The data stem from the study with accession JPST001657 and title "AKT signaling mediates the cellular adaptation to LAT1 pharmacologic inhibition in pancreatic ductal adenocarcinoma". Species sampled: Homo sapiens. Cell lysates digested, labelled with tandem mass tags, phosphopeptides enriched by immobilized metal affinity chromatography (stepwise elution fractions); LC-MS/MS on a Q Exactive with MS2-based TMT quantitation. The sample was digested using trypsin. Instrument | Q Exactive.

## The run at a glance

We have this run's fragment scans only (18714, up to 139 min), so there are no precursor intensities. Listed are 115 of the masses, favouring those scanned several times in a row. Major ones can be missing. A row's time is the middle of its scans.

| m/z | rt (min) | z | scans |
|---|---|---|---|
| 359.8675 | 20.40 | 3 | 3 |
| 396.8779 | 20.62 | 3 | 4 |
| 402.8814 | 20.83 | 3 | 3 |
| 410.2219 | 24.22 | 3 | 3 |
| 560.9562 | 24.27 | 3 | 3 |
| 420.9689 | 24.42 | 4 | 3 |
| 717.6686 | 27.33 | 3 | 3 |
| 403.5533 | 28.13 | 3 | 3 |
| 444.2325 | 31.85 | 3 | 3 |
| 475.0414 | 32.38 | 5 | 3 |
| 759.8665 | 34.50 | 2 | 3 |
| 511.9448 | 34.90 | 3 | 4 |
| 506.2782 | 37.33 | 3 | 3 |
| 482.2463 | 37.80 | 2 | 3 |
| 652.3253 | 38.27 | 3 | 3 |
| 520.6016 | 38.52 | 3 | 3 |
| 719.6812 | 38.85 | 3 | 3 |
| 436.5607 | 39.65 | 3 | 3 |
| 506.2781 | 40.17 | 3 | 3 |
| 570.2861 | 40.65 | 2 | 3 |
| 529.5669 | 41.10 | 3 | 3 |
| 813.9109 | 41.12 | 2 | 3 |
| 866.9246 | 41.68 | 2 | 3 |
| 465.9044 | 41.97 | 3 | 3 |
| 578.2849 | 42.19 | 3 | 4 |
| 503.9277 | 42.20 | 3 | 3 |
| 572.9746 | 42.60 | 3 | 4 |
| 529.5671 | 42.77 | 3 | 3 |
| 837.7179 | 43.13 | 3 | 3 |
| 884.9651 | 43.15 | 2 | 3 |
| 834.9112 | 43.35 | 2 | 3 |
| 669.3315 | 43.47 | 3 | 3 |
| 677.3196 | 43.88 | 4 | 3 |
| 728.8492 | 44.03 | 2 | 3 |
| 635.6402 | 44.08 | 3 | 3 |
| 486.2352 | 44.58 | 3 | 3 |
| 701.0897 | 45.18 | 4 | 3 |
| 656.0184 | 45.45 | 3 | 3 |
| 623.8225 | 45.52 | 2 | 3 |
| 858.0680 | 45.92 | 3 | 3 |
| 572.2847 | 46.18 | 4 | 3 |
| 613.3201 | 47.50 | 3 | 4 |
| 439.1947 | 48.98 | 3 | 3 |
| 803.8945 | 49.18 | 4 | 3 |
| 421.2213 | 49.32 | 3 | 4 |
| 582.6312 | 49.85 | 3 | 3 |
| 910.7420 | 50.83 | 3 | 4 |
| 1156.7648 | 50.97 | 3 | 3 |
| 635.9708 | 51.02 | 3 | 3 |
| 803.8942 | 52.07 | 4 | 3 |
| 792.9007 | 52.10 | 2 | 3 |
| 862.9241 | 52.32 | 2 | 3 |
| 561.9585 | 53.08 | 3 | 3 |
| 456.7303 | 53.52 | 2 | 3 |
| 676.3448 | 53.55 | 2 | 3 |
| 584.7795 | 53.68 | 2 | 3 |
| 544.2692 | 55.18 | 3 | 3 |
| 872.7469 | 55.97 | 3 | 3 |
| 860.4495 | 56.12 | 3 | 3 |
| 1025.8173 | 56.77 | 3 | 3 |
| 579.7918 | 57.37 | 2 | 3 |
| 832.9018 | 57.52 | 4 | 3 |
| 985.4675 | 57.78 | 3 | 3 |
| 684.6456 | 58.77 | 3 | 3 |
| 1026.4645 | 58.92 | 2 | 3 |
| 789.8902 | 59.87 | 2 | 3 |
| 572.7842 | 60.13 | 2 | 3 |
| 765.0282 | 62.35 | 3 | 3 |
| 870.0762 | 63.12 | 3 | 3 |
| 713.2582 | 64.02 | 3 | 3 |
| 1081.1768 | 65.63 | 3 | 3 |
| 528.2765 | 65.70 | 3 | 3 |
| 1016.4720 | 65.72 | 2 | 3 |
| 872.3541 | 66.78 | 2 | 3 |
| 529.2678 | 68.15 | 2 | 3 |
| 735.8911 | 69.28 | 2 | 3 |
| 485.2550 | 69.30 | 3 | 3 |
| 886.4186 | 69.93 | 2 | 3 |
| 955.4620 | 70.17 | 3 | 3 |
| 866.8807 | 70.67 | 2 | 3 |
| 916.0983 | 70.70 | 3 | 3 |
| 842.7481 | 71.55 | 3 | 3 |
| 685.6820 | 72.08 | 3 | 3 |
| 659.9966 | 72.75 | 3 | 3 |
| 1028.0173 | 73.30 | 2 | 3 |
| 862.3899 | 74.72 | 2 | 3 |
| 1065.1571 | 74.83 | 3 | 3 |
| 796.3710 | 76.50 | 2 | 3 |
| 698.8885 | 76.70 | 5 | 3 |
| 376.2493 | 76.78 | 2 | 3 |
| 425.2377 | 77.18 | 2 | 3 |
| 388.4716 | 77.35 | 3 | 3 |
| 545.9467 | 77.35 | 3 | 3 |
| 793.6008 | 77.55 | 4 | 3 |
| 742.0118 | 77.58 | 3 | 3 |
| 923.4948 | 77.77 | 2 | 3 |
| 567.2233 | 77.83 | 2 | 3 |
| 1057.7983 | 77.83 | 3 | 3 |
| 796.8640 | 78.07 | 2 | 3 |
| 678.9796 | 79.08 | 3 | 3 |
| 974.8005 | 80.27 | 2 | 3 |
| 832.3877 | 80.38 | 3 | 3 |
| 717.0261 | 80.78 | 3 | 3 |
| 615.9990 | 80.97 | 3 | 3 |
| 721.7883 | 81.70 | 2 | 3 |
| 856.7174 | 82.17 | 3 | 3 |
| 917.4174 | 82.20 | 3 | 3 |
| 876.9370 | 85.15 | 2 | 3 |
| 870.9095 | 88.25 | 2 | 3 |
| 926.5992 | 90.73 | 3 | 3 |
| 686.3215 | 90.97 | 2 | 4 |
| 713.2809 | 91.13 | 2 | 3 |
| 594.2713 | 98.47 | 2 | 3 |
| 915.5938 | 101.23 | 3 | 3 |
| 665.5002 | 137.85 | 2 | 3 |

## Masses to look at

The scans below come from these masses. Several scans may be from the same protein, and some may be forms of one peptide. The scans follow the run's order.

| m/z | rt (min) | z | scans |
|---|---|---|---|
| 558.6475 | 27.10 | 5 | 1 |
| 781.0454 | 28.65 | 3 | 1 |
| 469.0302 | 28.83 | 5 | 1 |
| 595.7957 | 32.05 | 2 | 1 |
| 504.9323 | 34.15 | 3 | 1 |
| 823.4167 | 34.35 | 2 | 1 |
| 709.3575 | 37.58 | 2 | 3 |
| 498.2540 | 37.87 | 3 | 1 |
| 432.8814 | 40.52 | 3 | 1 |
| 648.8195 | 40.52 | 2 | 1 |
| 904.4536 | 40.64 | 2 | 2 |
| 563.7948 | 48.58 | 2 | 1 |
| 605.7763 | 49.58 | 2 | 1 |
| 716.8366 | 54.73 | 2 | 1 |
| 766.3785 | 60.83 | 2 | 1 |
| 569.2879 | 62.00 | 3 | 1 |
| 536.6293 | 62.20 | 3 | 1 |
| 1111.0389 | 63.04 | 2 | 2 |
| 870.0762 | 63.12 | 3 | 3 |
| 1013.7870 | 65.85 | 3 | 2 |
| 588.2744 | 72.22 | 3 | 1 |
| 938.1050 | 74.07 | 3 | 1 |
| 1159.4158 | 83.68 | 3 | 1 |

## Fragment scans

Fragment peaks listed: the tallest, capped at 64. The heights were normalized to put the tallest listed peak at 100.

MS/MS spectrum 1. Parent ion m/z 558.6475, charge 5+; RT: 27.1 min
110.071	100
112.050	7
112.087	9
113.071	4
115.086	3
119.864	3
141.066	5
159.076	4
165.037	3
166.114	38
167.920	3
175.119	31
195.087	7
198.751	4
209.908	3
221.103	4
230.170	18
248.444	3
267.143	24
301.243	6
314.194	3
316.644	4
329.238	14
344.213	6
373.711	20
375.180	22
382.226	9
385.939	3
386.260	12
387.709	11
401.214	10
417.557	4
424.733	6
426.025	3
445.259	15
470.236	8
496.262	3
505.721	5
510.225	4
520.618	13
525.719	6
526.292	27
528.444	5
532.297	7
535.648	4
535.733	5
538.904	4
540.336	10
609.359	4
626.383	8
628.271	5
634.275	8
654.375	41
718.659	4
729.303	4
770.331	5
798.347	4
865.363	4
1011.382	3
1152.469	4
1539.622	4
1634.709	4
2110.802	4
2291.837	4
First choice: [+229.1629]-VGPGNHGTEGSGGERHS[+79.9663]DTDSDRR, 75%; alternatively [+229.1629]-VGPGNHGT[+79.9663]EGSGGERHSDTDSDRR, 5%; alternatively [+229.1629]-VGPGNHGTEGS[+79.9663]GGERHSDTDSDRR, 5%; alternatively something else, 15%
The peaks do not settle the modification site.
Ions assigned (first sequence):
175.12: y1 +R
166.11: y2++ +R
267.14: y4++ +SD
375.18: y6++ +TD
329.24: b1 +[+229.1629]-V
386.26: b2 +G
540.34: b4 +PG
654.38: b5 +N
424.73: b7++ +HG
314.19: y2-NH3
535.73: y9-H3PO4++
387.71: b6-NH3++
301.24: a1
626.38: a5
141.07: int(GT-H2O)
159.08: int(GT)
195.09: int(HG)
110.07: H immonium
112.09: R-NH3 immonium
230.17: tag ion

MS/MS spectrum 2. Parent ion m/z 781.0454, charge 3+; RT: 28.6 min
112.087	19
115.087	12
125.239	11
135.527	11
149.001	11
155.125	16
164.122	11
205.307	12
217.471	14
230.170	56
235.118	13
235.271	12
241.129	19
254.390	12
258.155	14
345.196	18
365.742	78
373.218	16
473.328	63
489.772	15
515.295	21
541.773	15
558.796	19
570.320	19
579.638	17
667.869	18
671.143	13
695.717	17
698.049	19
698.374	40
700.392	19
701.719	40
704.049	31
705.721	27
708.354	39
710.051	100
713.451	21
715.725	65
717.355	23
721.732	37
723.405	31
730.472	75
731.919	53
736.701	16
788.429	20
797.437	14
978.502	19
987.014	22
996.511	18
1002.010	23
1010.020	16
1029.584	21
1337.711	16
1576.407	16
First choice: [+229.1629]-DRS[+79.9663]PHRSS[+79.9663]PSDTRPK[+229.1629], 45%; alternatively [+229.1629]-DRSPHRS[+79.9663]S[+79.9663]PSDTRPK[+229.1629], 30%; alternatively [+229.1629]-DRS[+79.9663]PHRS[+79.9663]SPSDTRPK[+229.1629], 15%
The peaks do not settle the modification site.
Ions assigned (first sequence):
473.33: y2 +PK[+229.1629]
730.47: y4 +TR
365.74: y4++
1029.58: y7 +PSD
515.30: y7++
345.20: b1 +[+229.1629]-D
713.45: y4-NH3
788.43: y12-H3PO4++
570.32: b3-H3PO4
112.09: R-NH3 immonium
230.17: tag ion

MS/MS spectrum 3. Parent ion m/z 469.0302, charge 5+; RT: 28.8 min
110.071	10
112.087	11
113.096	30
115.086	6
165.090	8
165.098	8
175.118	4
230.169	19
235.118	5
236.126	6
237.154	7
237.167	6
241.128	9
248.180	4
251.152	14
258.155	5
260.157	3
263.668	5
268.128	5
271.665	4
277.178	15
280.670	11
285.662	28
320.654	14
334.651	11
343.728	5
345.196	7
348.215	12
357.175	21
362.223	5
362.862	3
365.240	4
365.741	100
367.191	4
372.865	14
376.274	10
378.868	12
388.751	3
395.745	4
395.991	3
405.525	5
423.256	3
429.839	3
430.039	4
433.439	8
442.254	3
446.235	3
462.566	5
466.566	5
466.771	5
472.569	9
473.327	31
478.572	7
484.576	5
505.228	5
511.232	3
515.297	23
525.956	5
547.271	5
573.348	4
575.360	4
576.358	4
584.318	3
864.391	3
First choice: [+229.1629]-DRS[+79.9663]PHRSS[+79.9663]PSDTRPK[+229.1629], 80%; alternatively [+229.1629]-DRS[+79.9663]PHRS[+79.9663]SPSDTRPK[+229.1629], 15%
The peaks do not settle the modification site.
Ions assigned (first sequence):
376.27: y1 +K[+229.1629]
473.33: y2 +P
237.17: y2++
365.74: y4++ +TR
423.26: y5++ +D
466.77: y6++ +S
515.30: y7++ +P
345.20: b1 +[+229.1629]-D
251.15: b2++ +R
334.65: b3++ +S[+79.9663]
285.66: b3-H3PO4++
235.12: int(PH)
258.16: int(TR)
110.07: H immonium
112.09: R-NH3 immonium
230.17: tag ion

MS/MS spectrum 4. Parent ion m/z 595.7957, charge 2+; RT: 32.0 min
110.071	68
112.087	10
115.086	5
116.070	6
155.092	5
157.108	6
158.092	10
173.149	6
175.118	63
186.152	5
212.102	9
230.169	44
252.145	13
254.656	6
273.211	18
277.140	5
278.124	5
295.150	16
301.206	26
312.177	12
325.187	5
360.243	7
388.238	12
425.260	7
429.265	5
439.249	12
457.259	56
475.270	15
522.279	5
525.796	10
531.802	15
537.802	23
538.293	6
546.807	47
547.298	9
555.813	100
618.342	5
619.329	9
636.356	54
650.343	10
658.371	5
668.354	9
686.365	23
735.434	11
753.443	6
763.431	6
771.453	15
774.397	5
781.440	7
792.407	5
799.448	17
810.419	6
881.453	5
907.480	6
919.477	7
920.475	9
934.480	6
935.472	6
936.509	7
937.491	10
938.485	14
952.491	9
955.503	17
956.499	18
First choice: [+229.1629]-ASS[+79.9663]PNLHR, 99%
Ions assigned:
175.12: y1 +R
312.18: y2 +H
425.26: y3 +L
636.36: y5 +PN
301.21: b1 +[+229.1629]-A
388.24: b2 +S
157.11: y1-H2O
158.09: y1-NH3
295.15: y2-NH3
522.28: y4-NH3
619.33: y5-NH3
792.41: y7-H3PO4
457.26: b3-H3PO4
668.35: b5-H3PO4
781.44: b6-H3PO4
273.21: a1
360.24: a2
546.81: precursor-H3PO4++
212.10: int(PN)
325.19: int(PNL)
110.07: H immonium
112.09: R-NH3 immonium
230.17: tag ion

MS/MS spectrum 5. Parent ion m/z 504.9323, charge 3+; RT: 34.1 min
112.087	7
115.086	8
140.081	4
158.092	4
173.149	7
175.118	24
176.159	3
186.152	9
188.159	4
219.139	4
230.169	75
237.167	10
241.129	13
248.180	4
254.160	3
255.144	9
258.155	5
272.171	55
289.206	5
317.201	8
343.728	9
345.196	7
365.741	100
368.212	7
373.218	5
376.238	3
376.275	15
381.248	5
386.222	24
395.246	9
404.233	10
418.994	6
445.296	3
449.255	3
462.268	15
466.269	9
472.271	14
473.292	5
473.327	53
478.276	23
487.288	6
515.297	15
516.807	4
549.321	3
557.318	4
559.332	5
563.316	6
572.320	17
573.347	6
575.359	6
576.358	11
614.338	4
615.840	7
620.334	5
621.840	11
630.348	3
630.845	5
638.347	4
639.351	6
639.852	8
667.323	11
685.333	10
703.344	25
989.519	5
First choice: [+229.1629]-SS[+79.9663]PSDTRPK[+229.1629], 90%; alternatively [+229.1629]-SSPS[+79.9663]DTRPK[+229.1629], 5%
The peaks do not settle the modification site.
Ions assigned (first sequence):
376.28: y1 +K[+229.1629]
473.33: y2 +P
237.17: y2++
365.74: y4++ +TR
515.30: y7++ +PSD
317.20: b1 +[+229.1629]-S
386.22: b2-H3PO4
685.33: b5-H3PO4
289.21: a1
472.27: precursor-H3PO4+++
112.09: R-NH3 immonium
230.17: tag ion

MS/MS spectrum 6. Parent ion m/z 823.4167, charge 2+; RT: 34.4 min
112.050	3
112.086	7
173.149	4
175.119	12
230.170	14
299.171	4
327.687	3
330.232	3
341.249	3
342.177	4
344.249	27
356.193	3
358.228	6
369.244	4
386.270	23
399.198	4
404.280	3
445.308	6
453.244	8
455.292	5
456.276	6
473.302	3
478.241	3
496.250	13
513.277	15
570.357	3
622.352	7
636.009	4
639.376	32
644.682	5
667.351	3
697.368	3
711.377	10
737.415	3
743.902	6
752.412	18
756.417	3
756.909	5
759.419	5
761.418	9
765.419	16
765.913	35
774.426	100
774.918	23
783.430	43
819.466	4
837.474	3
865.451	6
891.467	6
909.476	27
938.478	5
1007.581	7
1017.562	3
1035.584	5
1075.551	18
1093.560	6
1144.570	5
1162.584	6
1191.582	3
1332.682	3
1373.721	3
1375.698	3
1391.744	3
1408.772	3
First choice: [+229.1629]-RSPS[+79.9663]PTPTPGPSR, 98%
Ions assigned:
175.12: y1 +R
513.28: y5
711.38: y7 +PT
356.19: y7++
909.48: y9 +PT
386.27: b1 +[+229.1629]-R
473.30: b2 +S
570.36: b3 +P
342.18: y3-NH3
399.20: y4-NH3
496.25: y5-NH3
891.47: y9-H2O
1075.55: y11-H3PO4
1162.58: y12-H3PO4
455.29: b2-H2O
456.28: b2-NH3
639.38: b4-H3PO4
837.47: b6-H3PO4
1035.58: b8-H3PO4
445.31: a2
774.43: precursor-H3PO4++
112.09: R-NH3 immonium
230.17: tag ion

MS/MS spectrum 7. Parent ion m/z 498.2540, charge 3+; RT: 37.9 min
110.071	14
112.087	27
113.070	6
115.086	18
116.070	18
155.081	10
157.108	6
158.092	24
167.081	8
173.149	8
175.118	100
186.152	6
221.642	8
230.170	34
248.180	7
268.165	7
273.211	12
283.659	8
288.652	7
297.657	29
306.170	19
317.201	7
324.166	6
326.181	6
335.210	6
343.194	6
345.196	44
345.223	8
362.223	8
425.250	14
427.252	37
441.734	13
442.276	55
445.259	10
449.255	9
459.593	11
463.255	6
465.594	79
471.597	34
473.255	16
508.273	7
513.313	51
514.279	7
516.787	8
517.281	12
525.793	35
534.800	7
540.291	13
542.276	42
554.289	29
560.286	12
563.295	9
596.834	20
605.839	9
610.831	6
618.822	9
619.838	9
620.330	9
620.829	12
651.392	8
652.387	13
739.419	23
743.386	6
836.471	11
First choice: [+229.1629]-DQS[+79.9663]PSRAPGLR, 99%
Ions assigned:
175.12: y1 +R
345.22: y3 +GL
442.28: y4 +P
221.64: y4++
513.31: y5 +A
335.21: y6++ +R
427.25: y8++ +PS
345.20: b1 +[+229.1629]-D
473.26: b2 +Q
157.11: y1-H2O
158.09: y1-NH3
425.25: y4-NH3
652.39: y6-NH3
739.42: y7-NH3
836.47: y8-NH3
525.79: y10-H3PO4++
542.28: b3-H3PO4
441.73: b6-H3PO4++
554.29: b9-H3PO4++
610.83: b10-H3PO4++
317.20: a1
445.26: a2
465.59: precursor-H3PO4+++
155.08: int(PG)
268.17: int(PGL)
112.09: R-NH3 immonium
230.17: tag ion

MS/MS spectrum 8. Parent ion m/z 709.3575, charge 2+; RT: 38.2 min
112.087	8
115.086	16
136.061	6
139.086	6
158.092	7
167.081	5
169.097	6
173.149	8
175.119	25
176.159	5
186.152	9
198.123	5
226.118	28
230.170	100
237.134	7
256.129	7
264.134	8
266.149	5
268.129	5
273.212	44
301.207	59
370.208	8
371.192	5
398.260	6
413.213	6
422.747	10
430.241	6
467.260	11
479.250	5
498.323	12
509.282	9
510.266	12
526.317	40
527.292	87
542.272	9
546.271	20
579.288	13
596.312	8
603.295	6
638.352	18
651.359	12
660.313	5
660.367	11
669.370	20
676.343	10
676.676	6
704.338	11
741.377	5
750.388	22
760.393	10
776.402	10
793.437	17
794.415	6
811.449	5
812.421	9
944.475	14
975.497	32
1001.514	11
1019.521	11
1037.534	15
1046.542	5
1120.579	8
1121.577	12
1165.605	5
First choice: [+229.1629]-APQPTS[+79.9663]PPASR, 98%
Ions assigned:
175.12: y1 +R
430.24: y4 +PAS
527.29: y5 +P
301.21: b1 +[+229.1629]-A
398.26: b2 +P
526.32: b3 +Q
158.09: y1-NH3
413.21: y4-NH3
509.28: y5-H2O
510.27: y5-NH3
596.31: y6-H3PO4
794.42: y8-H3PO4
1019.52: y10-H3PO4
793.44: b6-H3PO4
273.21: a1
498.32: a3
660.37: precursor-H3PO4++
256.13: int(PAS)
266.15: int(PPA)
112.09: R-NH3 immonium
230.17: tag ion

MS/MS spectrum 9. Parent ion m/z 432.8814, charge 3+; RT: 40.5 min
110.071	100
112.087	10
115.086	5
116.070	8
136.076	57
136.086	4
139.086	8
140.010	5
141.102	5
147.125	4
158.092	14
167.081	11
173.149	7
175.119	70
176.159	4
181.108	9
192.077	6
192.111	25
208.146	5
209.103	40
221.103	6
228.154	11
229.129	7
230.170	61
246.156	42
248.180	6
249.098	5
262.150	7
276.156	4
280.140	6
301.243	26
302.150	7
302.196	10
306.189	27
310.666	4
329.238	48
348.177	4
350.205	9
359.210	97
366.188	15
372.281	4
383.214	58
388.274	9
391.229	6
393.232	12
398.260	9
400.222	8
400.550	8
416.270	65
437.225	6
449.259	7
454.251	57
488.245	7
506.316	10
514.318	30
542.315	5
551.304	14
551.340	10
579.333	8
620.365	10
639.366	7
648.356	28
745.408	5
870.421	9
First choice: [+229.1629]-VSYS[+79.9663]PAHAR, 99%
Ions assigned:
175.12: y1 +R
246.16: y2 +A
383.21: y3 +H
192.11: y3++
454.25: y4 +A
551.30: y5 +P
276.16: y5++
329.24: b1 +[+229.1629]-V
416.27: b2 +S
579.33: b3 +Y
158.09: y1-NH3
229.13: y2-NH3
366.19: y3-NH3
437.23: y4-NH3
310.67: y6-H3PO4++
870.42: y8-H3PO4
398.26: b2-H2O
648.36: b4-H3PO4
745.41: b5-H3PO4
301.24: a1
388.27: a2
551.34: a3
400.22: precursor-H3PO4+++
181.11: int(AH-CO)
209.10: int(AH)
280.14: int(AHA)
110.07: H immonium
112.09: R-NH3 immonium
136.08: Y immonium
230.17: tag ion

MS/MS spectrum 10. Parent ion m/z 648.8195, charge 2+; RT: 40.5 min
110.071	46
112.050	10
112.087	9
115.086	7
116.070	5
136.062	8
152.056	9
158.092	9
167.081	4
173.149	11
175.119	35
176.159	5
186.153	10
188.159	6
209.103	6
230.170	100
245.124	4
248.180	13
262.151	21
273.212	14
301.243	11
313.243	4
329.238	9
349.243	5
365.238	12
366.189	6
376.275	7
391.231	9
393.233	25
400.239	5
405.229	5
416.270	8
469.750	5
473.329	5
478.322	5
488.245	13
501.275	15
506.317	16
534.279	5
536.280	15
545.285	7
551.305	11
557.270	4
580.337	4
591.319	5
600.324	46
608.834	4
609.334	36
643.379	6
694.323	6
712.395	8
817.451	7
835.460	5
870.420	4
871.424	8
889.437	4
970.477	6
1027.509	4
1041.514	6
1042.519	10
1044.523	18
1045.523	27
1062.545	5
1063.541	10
Same neutral mass as scan 9, in a different charge state and at about the same time. Shared peaks include that scan's b1, b2, y1 and y5.
First choice: [+229.1629]-VSYS[+79.9663]PAHAR, 90%; alternatively [+229.1629]-VSY[+79.9663]SPAHAR, 5%
The peaks do not settle the modification site.
Ions assigned (first sequence):
175.12: y1 +R
551.31: y5
329.24: b1 +[+229.1629]-V
416.27: b2 +S
158.09: y1-NH3
366.19: y3-NH3
534.28: y5-NH3
870.42: y8-H3PO4
301.24: a1
110.07: H immonium
112.09: R-NH3 immonium
230.17: tag ion

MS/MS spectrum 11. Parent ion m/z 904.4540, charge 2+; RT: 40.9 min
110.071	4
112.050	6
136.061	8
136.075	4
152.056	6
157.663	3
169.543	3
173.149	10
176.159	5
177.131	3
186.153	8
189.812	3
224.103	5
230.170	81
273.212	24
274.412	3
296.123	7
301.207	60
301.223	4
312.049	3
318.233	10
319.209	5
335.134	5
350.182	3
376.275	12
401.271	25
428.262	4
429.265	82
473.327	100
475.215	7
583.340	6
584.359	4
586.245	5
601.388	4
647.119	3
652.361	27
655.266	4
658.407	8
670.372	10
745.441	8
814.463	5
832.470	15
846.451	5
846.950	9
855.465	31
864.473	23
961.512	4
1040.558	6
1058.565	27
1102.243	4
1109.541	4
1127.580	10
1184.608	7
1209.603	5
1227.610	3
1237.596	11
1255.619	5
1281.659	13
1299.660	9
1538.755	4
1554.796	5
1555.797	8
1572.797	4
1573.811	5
First choice: [+229.1629]-AQPGS[+79.9663]PESSGQPK[+229.1629], 99%
Ions assigned:
376.28: y1 +K[+229.1629]
473.33: y2 +P
601.39: y3 +Q
658.41: y4 +G
745.44: y5 +S
832.47: y6 +S
961.51: y7 +E
1058.57: y8 +P
301.21: b1 +[+229.1629]-A
429.27: b2 +Q
583.34: b4 +PG
584.36: y3-NH3
814.46: y6-H2O
1040.56: y8-H2O
1127.58: y9-H3PO4
1184.61: y10-H3PO4
1281.66: y11-H3PO4
652.36: b5-H3PO4
1109.54: b10-H3PO4
1237.60: b11-H3PO4
273.21: a1
401.27: a2
855.47: precursor-H3PO4++
586.25: int(PESSGQ)
230.17: tag ion

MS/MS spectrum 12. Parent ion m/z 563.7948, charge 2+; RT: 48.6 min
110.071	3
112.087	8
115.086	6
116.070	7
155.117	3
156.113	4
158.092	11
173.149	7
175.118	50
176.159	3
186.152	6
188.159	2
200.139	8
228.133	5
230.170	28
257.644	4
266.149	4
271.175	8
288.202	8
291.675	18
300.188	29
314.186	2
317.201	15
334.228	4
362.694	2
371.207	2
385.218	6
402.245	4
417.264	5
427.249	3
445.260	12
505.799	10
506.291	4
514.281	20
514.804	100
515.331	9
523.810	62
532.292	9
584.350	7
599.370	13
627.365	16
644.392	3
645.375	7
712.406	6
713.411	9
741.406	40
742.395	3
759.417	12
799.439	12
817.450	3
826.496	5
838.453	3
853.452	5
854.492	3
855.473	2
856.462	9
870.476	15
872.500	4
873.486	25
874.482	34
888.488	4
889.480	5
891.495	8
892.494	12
First choice: [+229.1629]-SQS[+79.9663]LNIR, 99%
Ions assigned:
175.12: y1 +R
288.20: y2 +I
402.25: y3 +N
515.33: y4 +L
317.20: b1 +[+229.1629]-S
445.26: b2 +Q
158.09: y1-NH3
271.18: y2-NH3
385.22: y3-NH3
584.35: y5-H3PO4
712.41: y6-H3PO4
427.25: b2-H2O
514.28: b3-H3PO4
627.37: b4-H3PO4
741.41: b5-H3PO4
854.49: b6-H3PO4
417.26: a2
514.80: precursor-H3PO4++
200.14: int(LN-CO)
228.13: int(LN)
112.09: R-NH3 immonium
230.17: tag ion

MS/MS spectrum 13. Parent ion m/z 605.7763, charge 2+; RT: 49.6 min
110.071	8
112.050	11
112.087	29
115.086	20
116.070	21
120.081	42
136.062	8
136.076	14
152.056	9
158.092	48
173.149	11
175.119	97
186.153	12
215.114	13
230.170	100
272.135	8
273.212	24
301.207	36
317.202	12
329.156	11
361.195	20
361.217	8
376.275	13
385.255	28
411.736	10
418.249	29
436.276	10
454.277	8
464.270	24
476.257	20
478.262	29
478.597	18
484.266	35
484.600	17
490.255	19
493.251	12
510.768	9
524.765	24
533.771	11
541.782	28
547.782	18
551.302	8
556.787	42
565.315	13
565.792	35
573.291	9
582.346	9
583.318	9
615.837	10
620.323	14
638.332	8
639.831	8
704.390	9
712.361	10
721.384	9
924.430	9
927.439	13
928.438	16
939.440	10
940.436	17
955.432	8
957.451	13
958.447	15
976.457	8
First choice: [+229.1629]-AYSS[+79.9663]FGGGR, 98%
Ions assigned:
175.12: y1 +R
493.25: y5
301.21: b1 +[+229.1629]-A
464.27: b2 +Y
551.30: b3 +S
158.09: y1-NH3
215.11: y2-NH3
272.14: y3-NH3
329.16: y4-NH3
620.32: b4-H3PO4
273.21: a1
436.28: a2
556.79: precursor-H3PO4++
112.09: R-NH3 immonium
120.08: F immonium
136.08: Y immonium
230.17: tag ion

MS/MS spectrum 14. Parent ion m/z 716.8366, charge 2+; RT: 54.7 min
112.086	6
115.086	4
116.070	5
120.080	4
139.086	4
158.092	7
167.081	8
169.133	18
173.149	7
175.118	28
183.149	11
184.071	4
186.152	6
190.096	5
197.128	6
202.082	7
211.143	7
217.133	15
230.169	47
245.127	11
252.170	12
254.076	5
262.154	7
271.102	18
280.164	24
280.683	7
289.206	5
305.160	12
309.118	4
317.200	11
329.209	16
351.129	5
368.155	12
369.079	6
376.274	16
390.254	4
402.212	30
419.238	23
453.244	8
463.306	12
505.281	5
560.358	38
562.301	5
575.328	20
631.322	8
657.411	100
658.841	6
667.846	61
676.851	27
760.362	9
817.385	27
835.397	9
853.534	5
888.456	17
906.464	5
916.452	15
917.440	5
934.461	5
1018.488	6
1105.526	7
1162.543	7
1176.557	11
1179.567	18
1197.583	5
First choice: [+229.1629]-STSGS[+79.9663]EGVPFR, 98%
Ions assigned:
175.12: y1 +R
419.24: y3 +PF
575.33: y5 +GV
317.20: b1 +[+229.1629]-S
505.28: b3 +TS
562.30: b4 +G
158.09: y1-NH3
305.16: y2-NH3
402.21: y3-NH3
917.44: y9-H3PO4
1018.49: y10-H3PO4
631.32: b5-H3PO4
760.36: b6-H3PO4
817.39: b7-H3PO4
916.45: b8-H3PO4
289.21: a1
390.25: a2
667.85: precursor-H3PO4++
112.09: R-NH3 immonium
120.08: F immonium
230.17: tag ion

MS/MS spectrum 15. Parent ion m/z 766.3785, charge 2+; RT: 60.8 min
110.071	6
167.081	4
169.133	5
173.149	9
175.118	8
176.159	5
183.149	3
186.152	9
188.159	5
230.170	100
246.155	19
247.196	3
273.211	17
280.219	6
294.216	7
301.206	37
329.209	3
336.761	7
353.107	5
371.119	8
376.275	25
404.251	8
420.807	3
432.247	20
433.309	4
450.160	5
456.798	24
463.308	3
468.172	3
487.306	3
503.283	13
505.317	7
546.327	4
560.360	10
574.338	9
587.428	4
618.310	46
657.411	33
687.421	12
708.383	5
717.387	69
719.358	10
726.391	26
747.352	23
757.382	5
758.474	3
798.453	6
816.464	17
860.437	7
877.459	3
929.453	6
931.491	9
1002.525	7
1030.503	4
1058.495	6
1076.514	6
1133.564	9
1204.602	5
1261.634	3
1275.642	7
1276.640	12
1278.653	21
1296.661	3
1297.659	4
First choice: [+229.1629]-AMADELS[+79.9663]EK[+229.1629], 99%
Ions assigned:
376.28: y1 +K[+229.1629]
505.32: y2 +E
301.21: b1 +[+229.1629]-A
432.25: b2 +M
503.28: b3 +A
618.31: b4 +D
747.35: b5 +E
860.44: b6 +L
487.31: y2-H2O
574.34: y3-H3PO4
687.42: y4-H3PO4
816.46: y5-H3PO4
931.49: y6-H3PO4
1002.53: y7-H3PO4
1133.56: y8-H3PO4
929.45: b7-H3PO4
1058.50: b8-H3PO4
273.21: a1
404.25: a2
719.36: a5
717.39: precursor-H3PO4++
230.17: tag ion

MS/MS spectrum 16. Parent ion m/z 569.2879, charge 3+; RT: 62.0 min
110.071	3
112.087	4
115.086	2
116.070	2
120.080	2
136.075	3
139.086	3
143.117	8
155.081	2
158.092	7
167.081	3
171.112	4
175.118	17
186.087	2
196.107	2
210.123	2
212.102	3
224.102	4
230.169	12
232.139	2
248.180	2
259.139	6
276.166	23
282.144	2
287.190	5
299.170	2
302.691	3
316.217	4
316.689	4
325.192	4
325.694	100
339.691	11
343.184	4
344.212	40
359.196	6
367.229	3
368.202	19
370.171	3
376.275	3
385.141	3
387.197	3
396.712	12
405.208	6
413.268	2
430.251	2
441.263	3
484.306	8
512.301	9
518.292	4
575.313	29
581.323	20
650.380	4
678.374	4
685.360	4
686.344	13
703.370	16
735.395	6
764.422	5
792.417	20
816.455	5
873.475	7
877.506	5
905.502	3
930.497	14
First choice: [+229.1629]-GGPAS[+79.9663]PGGLQGLETR, 99%
Ions assigned:
175.12: y1 +R
276.17: y2 +T
405.21: y3 +E
518.29: y4 +L
575.31: y5 +G
703.37: y6 +Q
816.46: y7 +L
873.48: y8 +G
930.50: y9 +G
287.19: b1 +[+229.1629]-G
344.21: b2 +G
441.26: b3 +P
512.30: b4 +A
158.09: y1-NH3
259.14: y2-NH3
387.20: y3-H2O
685.36: y6-H2O
686.34: y6-NH3
343.18: y6-H2O++
581.32: b5-H3PO4
678.37: b6-H3PO4
735.40: b7-H3PO4
792.42: b8-H3PO4
905.50: b9-H3PO4
316.22: a2
413.27: a3
484.31: a4
143.12: int(GL-CO)
155.08: int(GP)
171.11: int(GL)
186.09: int(QG)
212.10: int(PGG)
299.17: int(GLQ)
112.09: R-NH3 immonium
230.17: tag ion

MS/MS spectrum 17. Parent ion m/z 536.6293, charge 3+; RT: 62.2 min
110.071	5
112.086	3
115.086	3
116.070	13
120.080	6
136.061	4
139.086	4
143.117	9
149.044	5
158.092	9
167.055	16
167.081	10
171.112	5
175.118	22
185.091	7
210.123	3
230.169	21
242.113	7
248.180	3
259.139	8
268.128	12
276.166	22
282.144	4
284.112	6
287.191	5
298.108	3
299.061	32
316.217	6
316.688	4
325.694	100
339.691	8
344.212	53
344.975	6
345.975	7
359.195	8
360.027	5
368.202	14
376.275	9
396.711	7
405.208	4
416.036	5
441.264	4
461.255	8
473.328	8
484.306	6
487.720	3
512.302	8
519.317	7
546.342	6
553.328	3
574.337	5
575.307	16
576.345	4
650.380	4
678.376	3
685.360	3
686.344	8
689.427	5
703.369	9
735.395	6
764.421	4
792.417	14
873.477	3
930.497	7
Compared with scan 16, the neutral mass is about 97.98 Da lighter. Shared peaks include scan 16's b4, y1, y2, y3, y5, y6, y8 and y9.
First choice: [+229.1629]-GGPAS[-18.0106]PGGLQGLETR, 90%
Ions assigned:
175.12: y1 +R
276.17: y2 +T
405.21: y3 +E
575.31: y5 +GL
703.37: y6 +Q
873.48: y8 +GL
930.50: y9 +G
287.19: b1 +[+229.1629]-G
344.21: b2 +G
441.26: b3 +P
512.30: b4 +A
678.38: b6 +S[-18.0106]P
735.40: b7 +G
792.42: b8 +G
158.09: y1-NH3
259.14: y2-NH3
685.36: y6-H2O
686.34: y6-NH3
316.22: a2
484.31: a4
650.38: a6
764.42: a8
112.09: R-NH3 immonium
230.17: tag ion

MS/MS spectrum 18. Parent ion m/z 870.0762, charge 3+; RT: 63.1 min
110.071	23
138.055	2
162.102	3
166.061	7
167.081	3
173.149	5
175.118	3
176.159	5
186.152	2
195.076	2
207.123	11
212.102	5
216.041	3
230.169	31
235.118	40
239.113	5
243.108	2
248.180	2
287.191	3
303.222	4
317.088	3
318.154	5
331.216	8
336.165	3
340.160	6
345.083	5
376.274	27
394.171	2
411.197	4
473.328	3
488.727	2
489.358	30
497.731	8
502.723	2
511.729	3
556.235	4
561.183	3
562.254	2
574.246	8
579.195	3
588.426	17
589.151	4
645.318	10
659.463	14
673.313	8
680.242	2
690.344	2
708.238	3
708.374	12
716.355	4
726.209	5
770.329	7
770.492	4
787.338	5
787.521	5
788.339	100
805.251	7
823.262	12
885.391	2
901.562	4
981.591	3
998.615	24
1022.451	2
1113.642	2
First choice: [+229.1629]-TY[+79.9663]VDPHTY[+79.9663]EDPNQAVLK[+229.1629], 90%; alternatively [+229.1629]-TY[+79.9663]VDPHT[+79.9663]YEDPNQAVLK[+229.1629], 10%
The peaks do not settle the modification site.
Ions assigned (first sequence):
376.27: y1 +K[+229.1629]
489.36: y2 +L
588.43: y3 +V
659.46: y4 +A
787.52: y5 +Q
901.56: y6 +N
998.62: y7 +P
1113.64: y8 +D
331.22: b1 +[+229.1629]-T
574.25: b2 +Y[+79.9663]
673.31: b3 +V
788.34: b4 +D
885.39: b5 +P
1022.45: b6 +H
511.73: b6++
562.25: b7++ +T
770.49: y5-NH3
981.59: y7-NH3
556.24: b2-H2O
770.33: b4-H2O
502.72: b6-H2O++
303.22: a1
645.32: a3
207.12: int(PH-CO)
212.10: int(PN)
235.12: int(PH)
239.11: int(HT)
243.11: int(NQ)
317.09: int(TY[+79.9663]-CO)
318.15: int(PHT-H2O)
336.17: int(PHT)
340.16: int(PNQ)
345.08: int(TY[+79.9663])
411.20: int(PNQA)
579.20: int(PHTY[+79.9663])
589.15: int(TY[+79.9663]ED)
708.24: int(PHTY[+79.9663]E)
823.26: int(PHTY[+79.9663]ED)
110.07: H immonium
216.04: Y(ph) immonium
230.17: tag ion

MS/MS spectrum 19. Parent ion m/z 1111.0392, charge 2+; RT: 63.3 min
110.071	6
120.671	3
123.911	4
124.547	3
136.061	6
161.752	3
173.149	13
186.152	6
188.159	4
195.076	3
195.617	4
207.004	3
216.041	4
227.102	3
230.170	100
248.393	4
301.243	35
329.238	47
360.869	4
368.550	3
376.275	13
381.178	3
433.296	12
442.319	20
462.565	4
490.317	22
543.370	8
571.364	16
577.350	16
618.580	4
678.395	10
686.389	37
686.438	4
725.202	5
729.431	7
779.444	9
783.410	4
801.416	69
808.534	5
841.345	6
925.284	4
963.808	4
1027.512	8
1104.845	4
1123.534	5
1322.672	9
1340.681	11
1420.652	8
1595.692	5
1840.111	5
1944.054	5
First choice: [+229.1629]-VLEDDPEAT[+79.9663]YTTSGGK[+229.1629], 95%
Ions assigned:
376.28: y1 +K[+229.1629]
433.30: y2 +G
490.32: y3 +G
577.35: y4 +S
678.40: y5 +T
779.44: y6 +T
1420.65: y11
329.24: b1 +[+229.1629]-V
442.32: b2 +L
571.36: b3 +E
686.39: b4 +D
801.42: b5 +D
1027.51: b7 +PE
1322.67: y11-H3PO4
783.41: b5-H2O
301.24: a1
543.37: a3
227.10: int(PE)
230.17: tag ion

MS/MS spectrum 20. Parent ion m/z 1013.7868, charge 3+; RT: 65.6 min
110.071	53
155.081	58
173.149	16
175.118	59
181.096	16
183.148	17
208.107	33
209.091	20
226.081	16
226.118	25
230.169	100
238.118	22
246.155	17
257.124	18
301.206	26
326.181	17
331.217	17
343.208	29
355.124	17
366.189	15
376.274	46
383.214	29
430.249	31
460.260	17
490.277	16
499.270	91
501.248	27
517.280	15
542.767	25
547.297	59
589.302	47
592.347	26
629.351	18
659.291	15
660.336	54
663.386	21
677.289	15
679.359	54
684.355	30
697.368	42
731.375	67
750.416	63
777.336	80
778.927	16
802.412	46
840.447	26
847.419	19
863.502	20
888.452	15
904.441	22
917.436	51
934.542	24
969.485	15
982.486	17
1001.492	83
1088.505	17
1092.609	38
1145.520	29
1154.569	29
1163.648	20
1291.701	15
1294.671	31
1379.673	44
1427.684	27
First choice: [+229.1629]-TEEAAADGGGGMQNEPLT[+79.9663]PGYHGFPAR, 99%
Ions assigned:
175.12: y1 +R
246.16: y2 +A
343.21: y3 +P
490.28: y4 +F
547.30: y5 +G
684.36: y6 +H
847.42: y7 +Y
904.44: y8 +G
1001.49: y9 +P
501.25: y9++
331.22: b1 +[+229.1629]-T
460.26: b2 +E
589.30: b3 +E
660.34: b4 +A
731.38: b5 +A
802.41: b6 +A
917.44: b7 +D
1088.51: b10 +GGG
1145.52: b11 +G
326.18: y3-NH3
542.77: y10-H3PO4++
1294.67: y12-H3PO4
659.29: int(PGYHGF)
110.07: H immonium
230.17: tag ion

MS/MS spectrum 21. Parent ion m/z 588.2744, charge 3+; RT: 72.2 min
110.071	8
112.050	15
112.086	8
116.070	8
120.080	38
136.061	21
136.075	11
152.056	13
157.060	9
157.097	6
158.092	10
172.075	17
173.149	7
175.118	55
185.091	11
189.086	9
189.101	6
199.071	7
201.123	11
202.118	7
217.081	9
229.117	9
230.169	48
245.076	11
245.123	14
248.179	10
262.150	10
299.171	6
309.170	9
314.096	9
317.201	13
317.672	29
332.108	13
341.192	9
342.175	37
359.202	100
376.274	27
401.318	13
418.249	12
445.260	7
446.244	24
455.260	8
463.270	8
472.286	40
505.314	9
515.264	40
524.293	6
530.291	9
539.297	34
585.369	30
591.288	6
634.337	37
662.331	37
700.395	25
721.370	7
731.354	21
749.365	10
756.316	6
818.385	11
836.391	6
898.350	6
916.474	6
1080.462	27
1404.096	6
First choice: [+229.1629]-SES[+79.9663]FSSEDLIPSR, 90%; alternatively [+229.1629]-SESFS[+79.9663]SEDLIPSR, 5%
The peaks do not settle the modification site.
Ions assigned (first sequence):
175.12: y1 +R
262.15: y2 +S
359.20: y3 +P
472.29: y4 +I
585.37: y5 +L
700.40: y6 +D
916.47: y8 +SE
317.20: b1 +[+229.1629]-S
446.24: b2 +E
158.09: y1-NH3
245.12: y2-NH3
341.19: y3-H2O
342.18: y3-NH3
455.26: y4-NH3
515.26: b3-H3PO4
662.33: b4-H3PO4
749.37: b5-H3PO4
836.39: b6-H3PO4
1080.46: b8-H3PO4
418.25: a2
157.10: int(PS-CO)
185.09: int(PS)
189.09: int(SE-CO)
199.07: int(SE-H2O)
201.12: int(DL-CO)
217.08: int(SE)
229.12: int(DL)
245.08: int(ED)
314.10: int(SED-H2O)
332.11: int(SED)
112.09: R-NH3 immonium
120.08: F immonium
230.17: tag ion

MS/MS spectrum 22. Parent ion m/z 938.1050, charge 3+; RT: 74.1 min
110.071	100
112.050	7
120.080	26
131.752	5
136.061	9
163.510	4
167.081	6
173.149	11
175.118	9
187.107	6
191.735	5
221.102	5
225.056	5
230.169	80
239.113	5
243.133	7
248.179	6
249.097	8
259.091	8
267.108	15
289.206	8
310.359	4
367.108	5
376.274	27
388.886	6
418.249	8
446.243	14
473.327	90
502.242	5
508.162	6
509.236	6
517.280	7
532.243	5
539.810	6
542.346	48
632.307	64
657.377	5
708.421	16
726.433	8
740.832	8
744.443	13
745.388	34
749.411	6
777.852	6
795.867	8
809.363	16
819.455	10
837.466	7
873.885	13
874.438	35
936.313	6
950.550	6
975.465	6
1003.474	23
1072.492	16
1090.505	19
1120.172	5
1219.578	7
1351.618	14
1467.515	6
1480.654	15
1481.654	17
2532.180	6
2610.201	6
First choice: [+229.1629]-SEADLEESFNEHELEPSS[+79.9663]PK[+229.1629], 95%
Ions assigned:
376.27: y1 +K[+229.1629]
473.33: y2 +P
446.24: b2 +[+229.1629]-SE
517.28: b3 +A
632.31: b4 +D
745.39: b5 +L
874.44: b6 +E
1003.47: b7 +E
1090.51: b8 +S
1351.62: b10 +FN
1480.65: b11 +E
809.36: b12++ +H
873.89: b13++ +E
542.35: y3-H3PO4
726.43: y5-H3PO4
1072.49: b8-H2O
289.21: a1
418.25: a2
239.11: int(EH-CO)
243.13: int(LE)
249.10: int(EH-H2O)
259.09: int(EE)
267.11: int(EH)
509.24: int(EHEL)
110.07: H immonium
120.08: F immonium
230.17: tag ion
1481.65: b11 M+1

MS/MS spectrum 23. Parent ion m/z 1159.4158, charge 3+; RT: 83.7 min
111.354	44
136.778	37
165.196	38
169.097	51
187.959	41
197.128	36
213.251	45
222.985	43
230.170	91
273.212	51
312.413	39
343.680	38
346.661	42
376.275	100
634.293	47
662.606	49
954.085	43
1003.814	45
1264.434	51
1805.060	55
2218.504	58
First choice: unidentified

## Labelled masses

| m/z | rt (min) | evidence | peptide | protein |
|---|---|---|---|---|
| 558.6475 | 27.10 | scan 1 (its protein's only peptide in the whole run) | [+229.1629]-VGPGNHGTEGSGGERHS[+79.9663]DTDSDRR (site uncertain) | SEC62 (rests on one peptide) |
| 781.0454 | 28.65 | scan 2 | [+229.1629]-DRS[+79.9663]PHRSS[+79.9663]PSDTRPK[+229.1629] (site uncertain) | PHF6 |
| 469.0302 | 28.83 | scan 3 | [+229.1629]-DRS[+79.9663]PHRSS[+79.9663]PSDTRPK[+229.1629] (site uncertain) | PHF6 |
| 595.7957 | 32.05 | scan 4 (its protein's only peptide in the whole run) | [+229.1629]-ASS[+79.9663]PNLHR | NEK3 (rests on one peptide) |
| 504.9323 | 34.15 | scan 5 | [+229.1629]-SS[+79.9663]PSDTRPK[+229.1629] (site uncertain) | PHF6 |
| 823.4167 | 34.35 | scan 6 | [+229.1629]-RSPS[+79.9663]PTPTPGPSR | CENPA |
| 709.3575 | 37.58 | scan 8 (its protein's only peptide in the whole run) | [+229.1629]-APQPTS[+79.9663]PPASR | DTX2 (rests on one peptide) |
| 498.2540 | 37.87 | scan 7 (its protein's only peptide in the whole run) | [+229.1629]-DQS[+79.9663]PSRAPGLR | HMOX1 (rests on one peptide) |
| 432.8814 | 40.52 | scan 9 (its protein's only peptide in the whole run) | [+229.1629]-VSYS[+79.9663]PAHAR | GATA2 (rests on one peptide) |
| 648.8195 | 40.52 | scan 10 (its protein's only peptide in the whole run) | [+229.1629]-VSYS[+79.9663]PAHAR (site uncertain) | GATA2 (rests on one peptide) |
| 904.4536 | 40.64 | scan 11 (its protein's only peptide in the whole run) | [+229.1629]-AQPGS[+79.9663]PESSGQPK[+229.1629] | TRERF1 (rests on one peptide) |
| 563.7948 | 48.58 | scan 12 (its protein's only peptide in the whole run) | [+229.1629]-SQS[+79.9663]LNIR | PIK3C2A (rests on one peptide) |
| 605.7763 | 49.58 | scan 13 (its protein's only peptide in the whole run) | [+229.1629]-AYSS[+79.9663]FGGGR | EIF4H (rests on one peptide) |
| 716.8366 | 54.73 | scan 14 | [+229.1629]-STSGS[+79.9663]EGVPFR | EPHA2 |
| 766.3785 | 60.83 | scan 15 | [+229.1629]-AMADELS[+79.9663]EK[+229.1629] | CAV1 |
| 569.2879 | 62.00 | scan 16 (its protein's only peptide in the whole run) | [+229.1629]-GGPAS[+79.9663]PGGLQGLETR | HJURP (rests on one peptide) |
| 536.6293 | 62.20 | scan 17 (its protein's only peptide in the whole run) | [+229.1629]-GGPAS[-18.0106]PGGLQGLETR | HJURP (rests on one peptide) |
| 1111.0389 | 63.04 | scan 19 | [+229.1629]-VLEDDPEAT[+79.9663]YTTSGGK[+229.1629] | EPHA2 |
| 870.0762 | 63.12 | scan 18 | [+229.1629]-TY[+79.9663]VDPHTY[+79.9663]EDPNQAVLK[+229.1629] (site uncertain) | EPHA2 |
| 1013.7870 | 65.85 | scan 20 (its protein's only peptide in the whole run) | [+229.1629]-TEEAAADGGGGMQNEPLT[+79.9663]PGYHGFPAR | RBFOX2 (rests on one peptide) |
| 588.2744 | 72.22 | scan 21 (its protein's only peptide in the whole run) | [+229.1629]-SES[+79.9663]FSSEDLIPSR (site uncertain) | CCDC88C (rests on one peptide) |
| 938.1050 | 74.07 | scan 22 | [+229.1629]-SEADLEESFNEHELEPSS[+79.9663]PK[+229.1629] | PHF6 |
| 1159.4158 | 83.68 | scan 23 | unassigned | - |

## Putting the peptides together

- Scans 2, 3, 5 and 22: 3 peptides of PHD finger protein 6 (PHF6, Q8IWS0). These scans cover residues 138-157 and 197-211 of its 365 residues.
- Scans 14, 18 and 19: 3 peptides of Ephrin type-A receptor 2 (EPHA2, P29317). These scans cover residues 587-603, 763-778 and 897-907 of its 976 residues.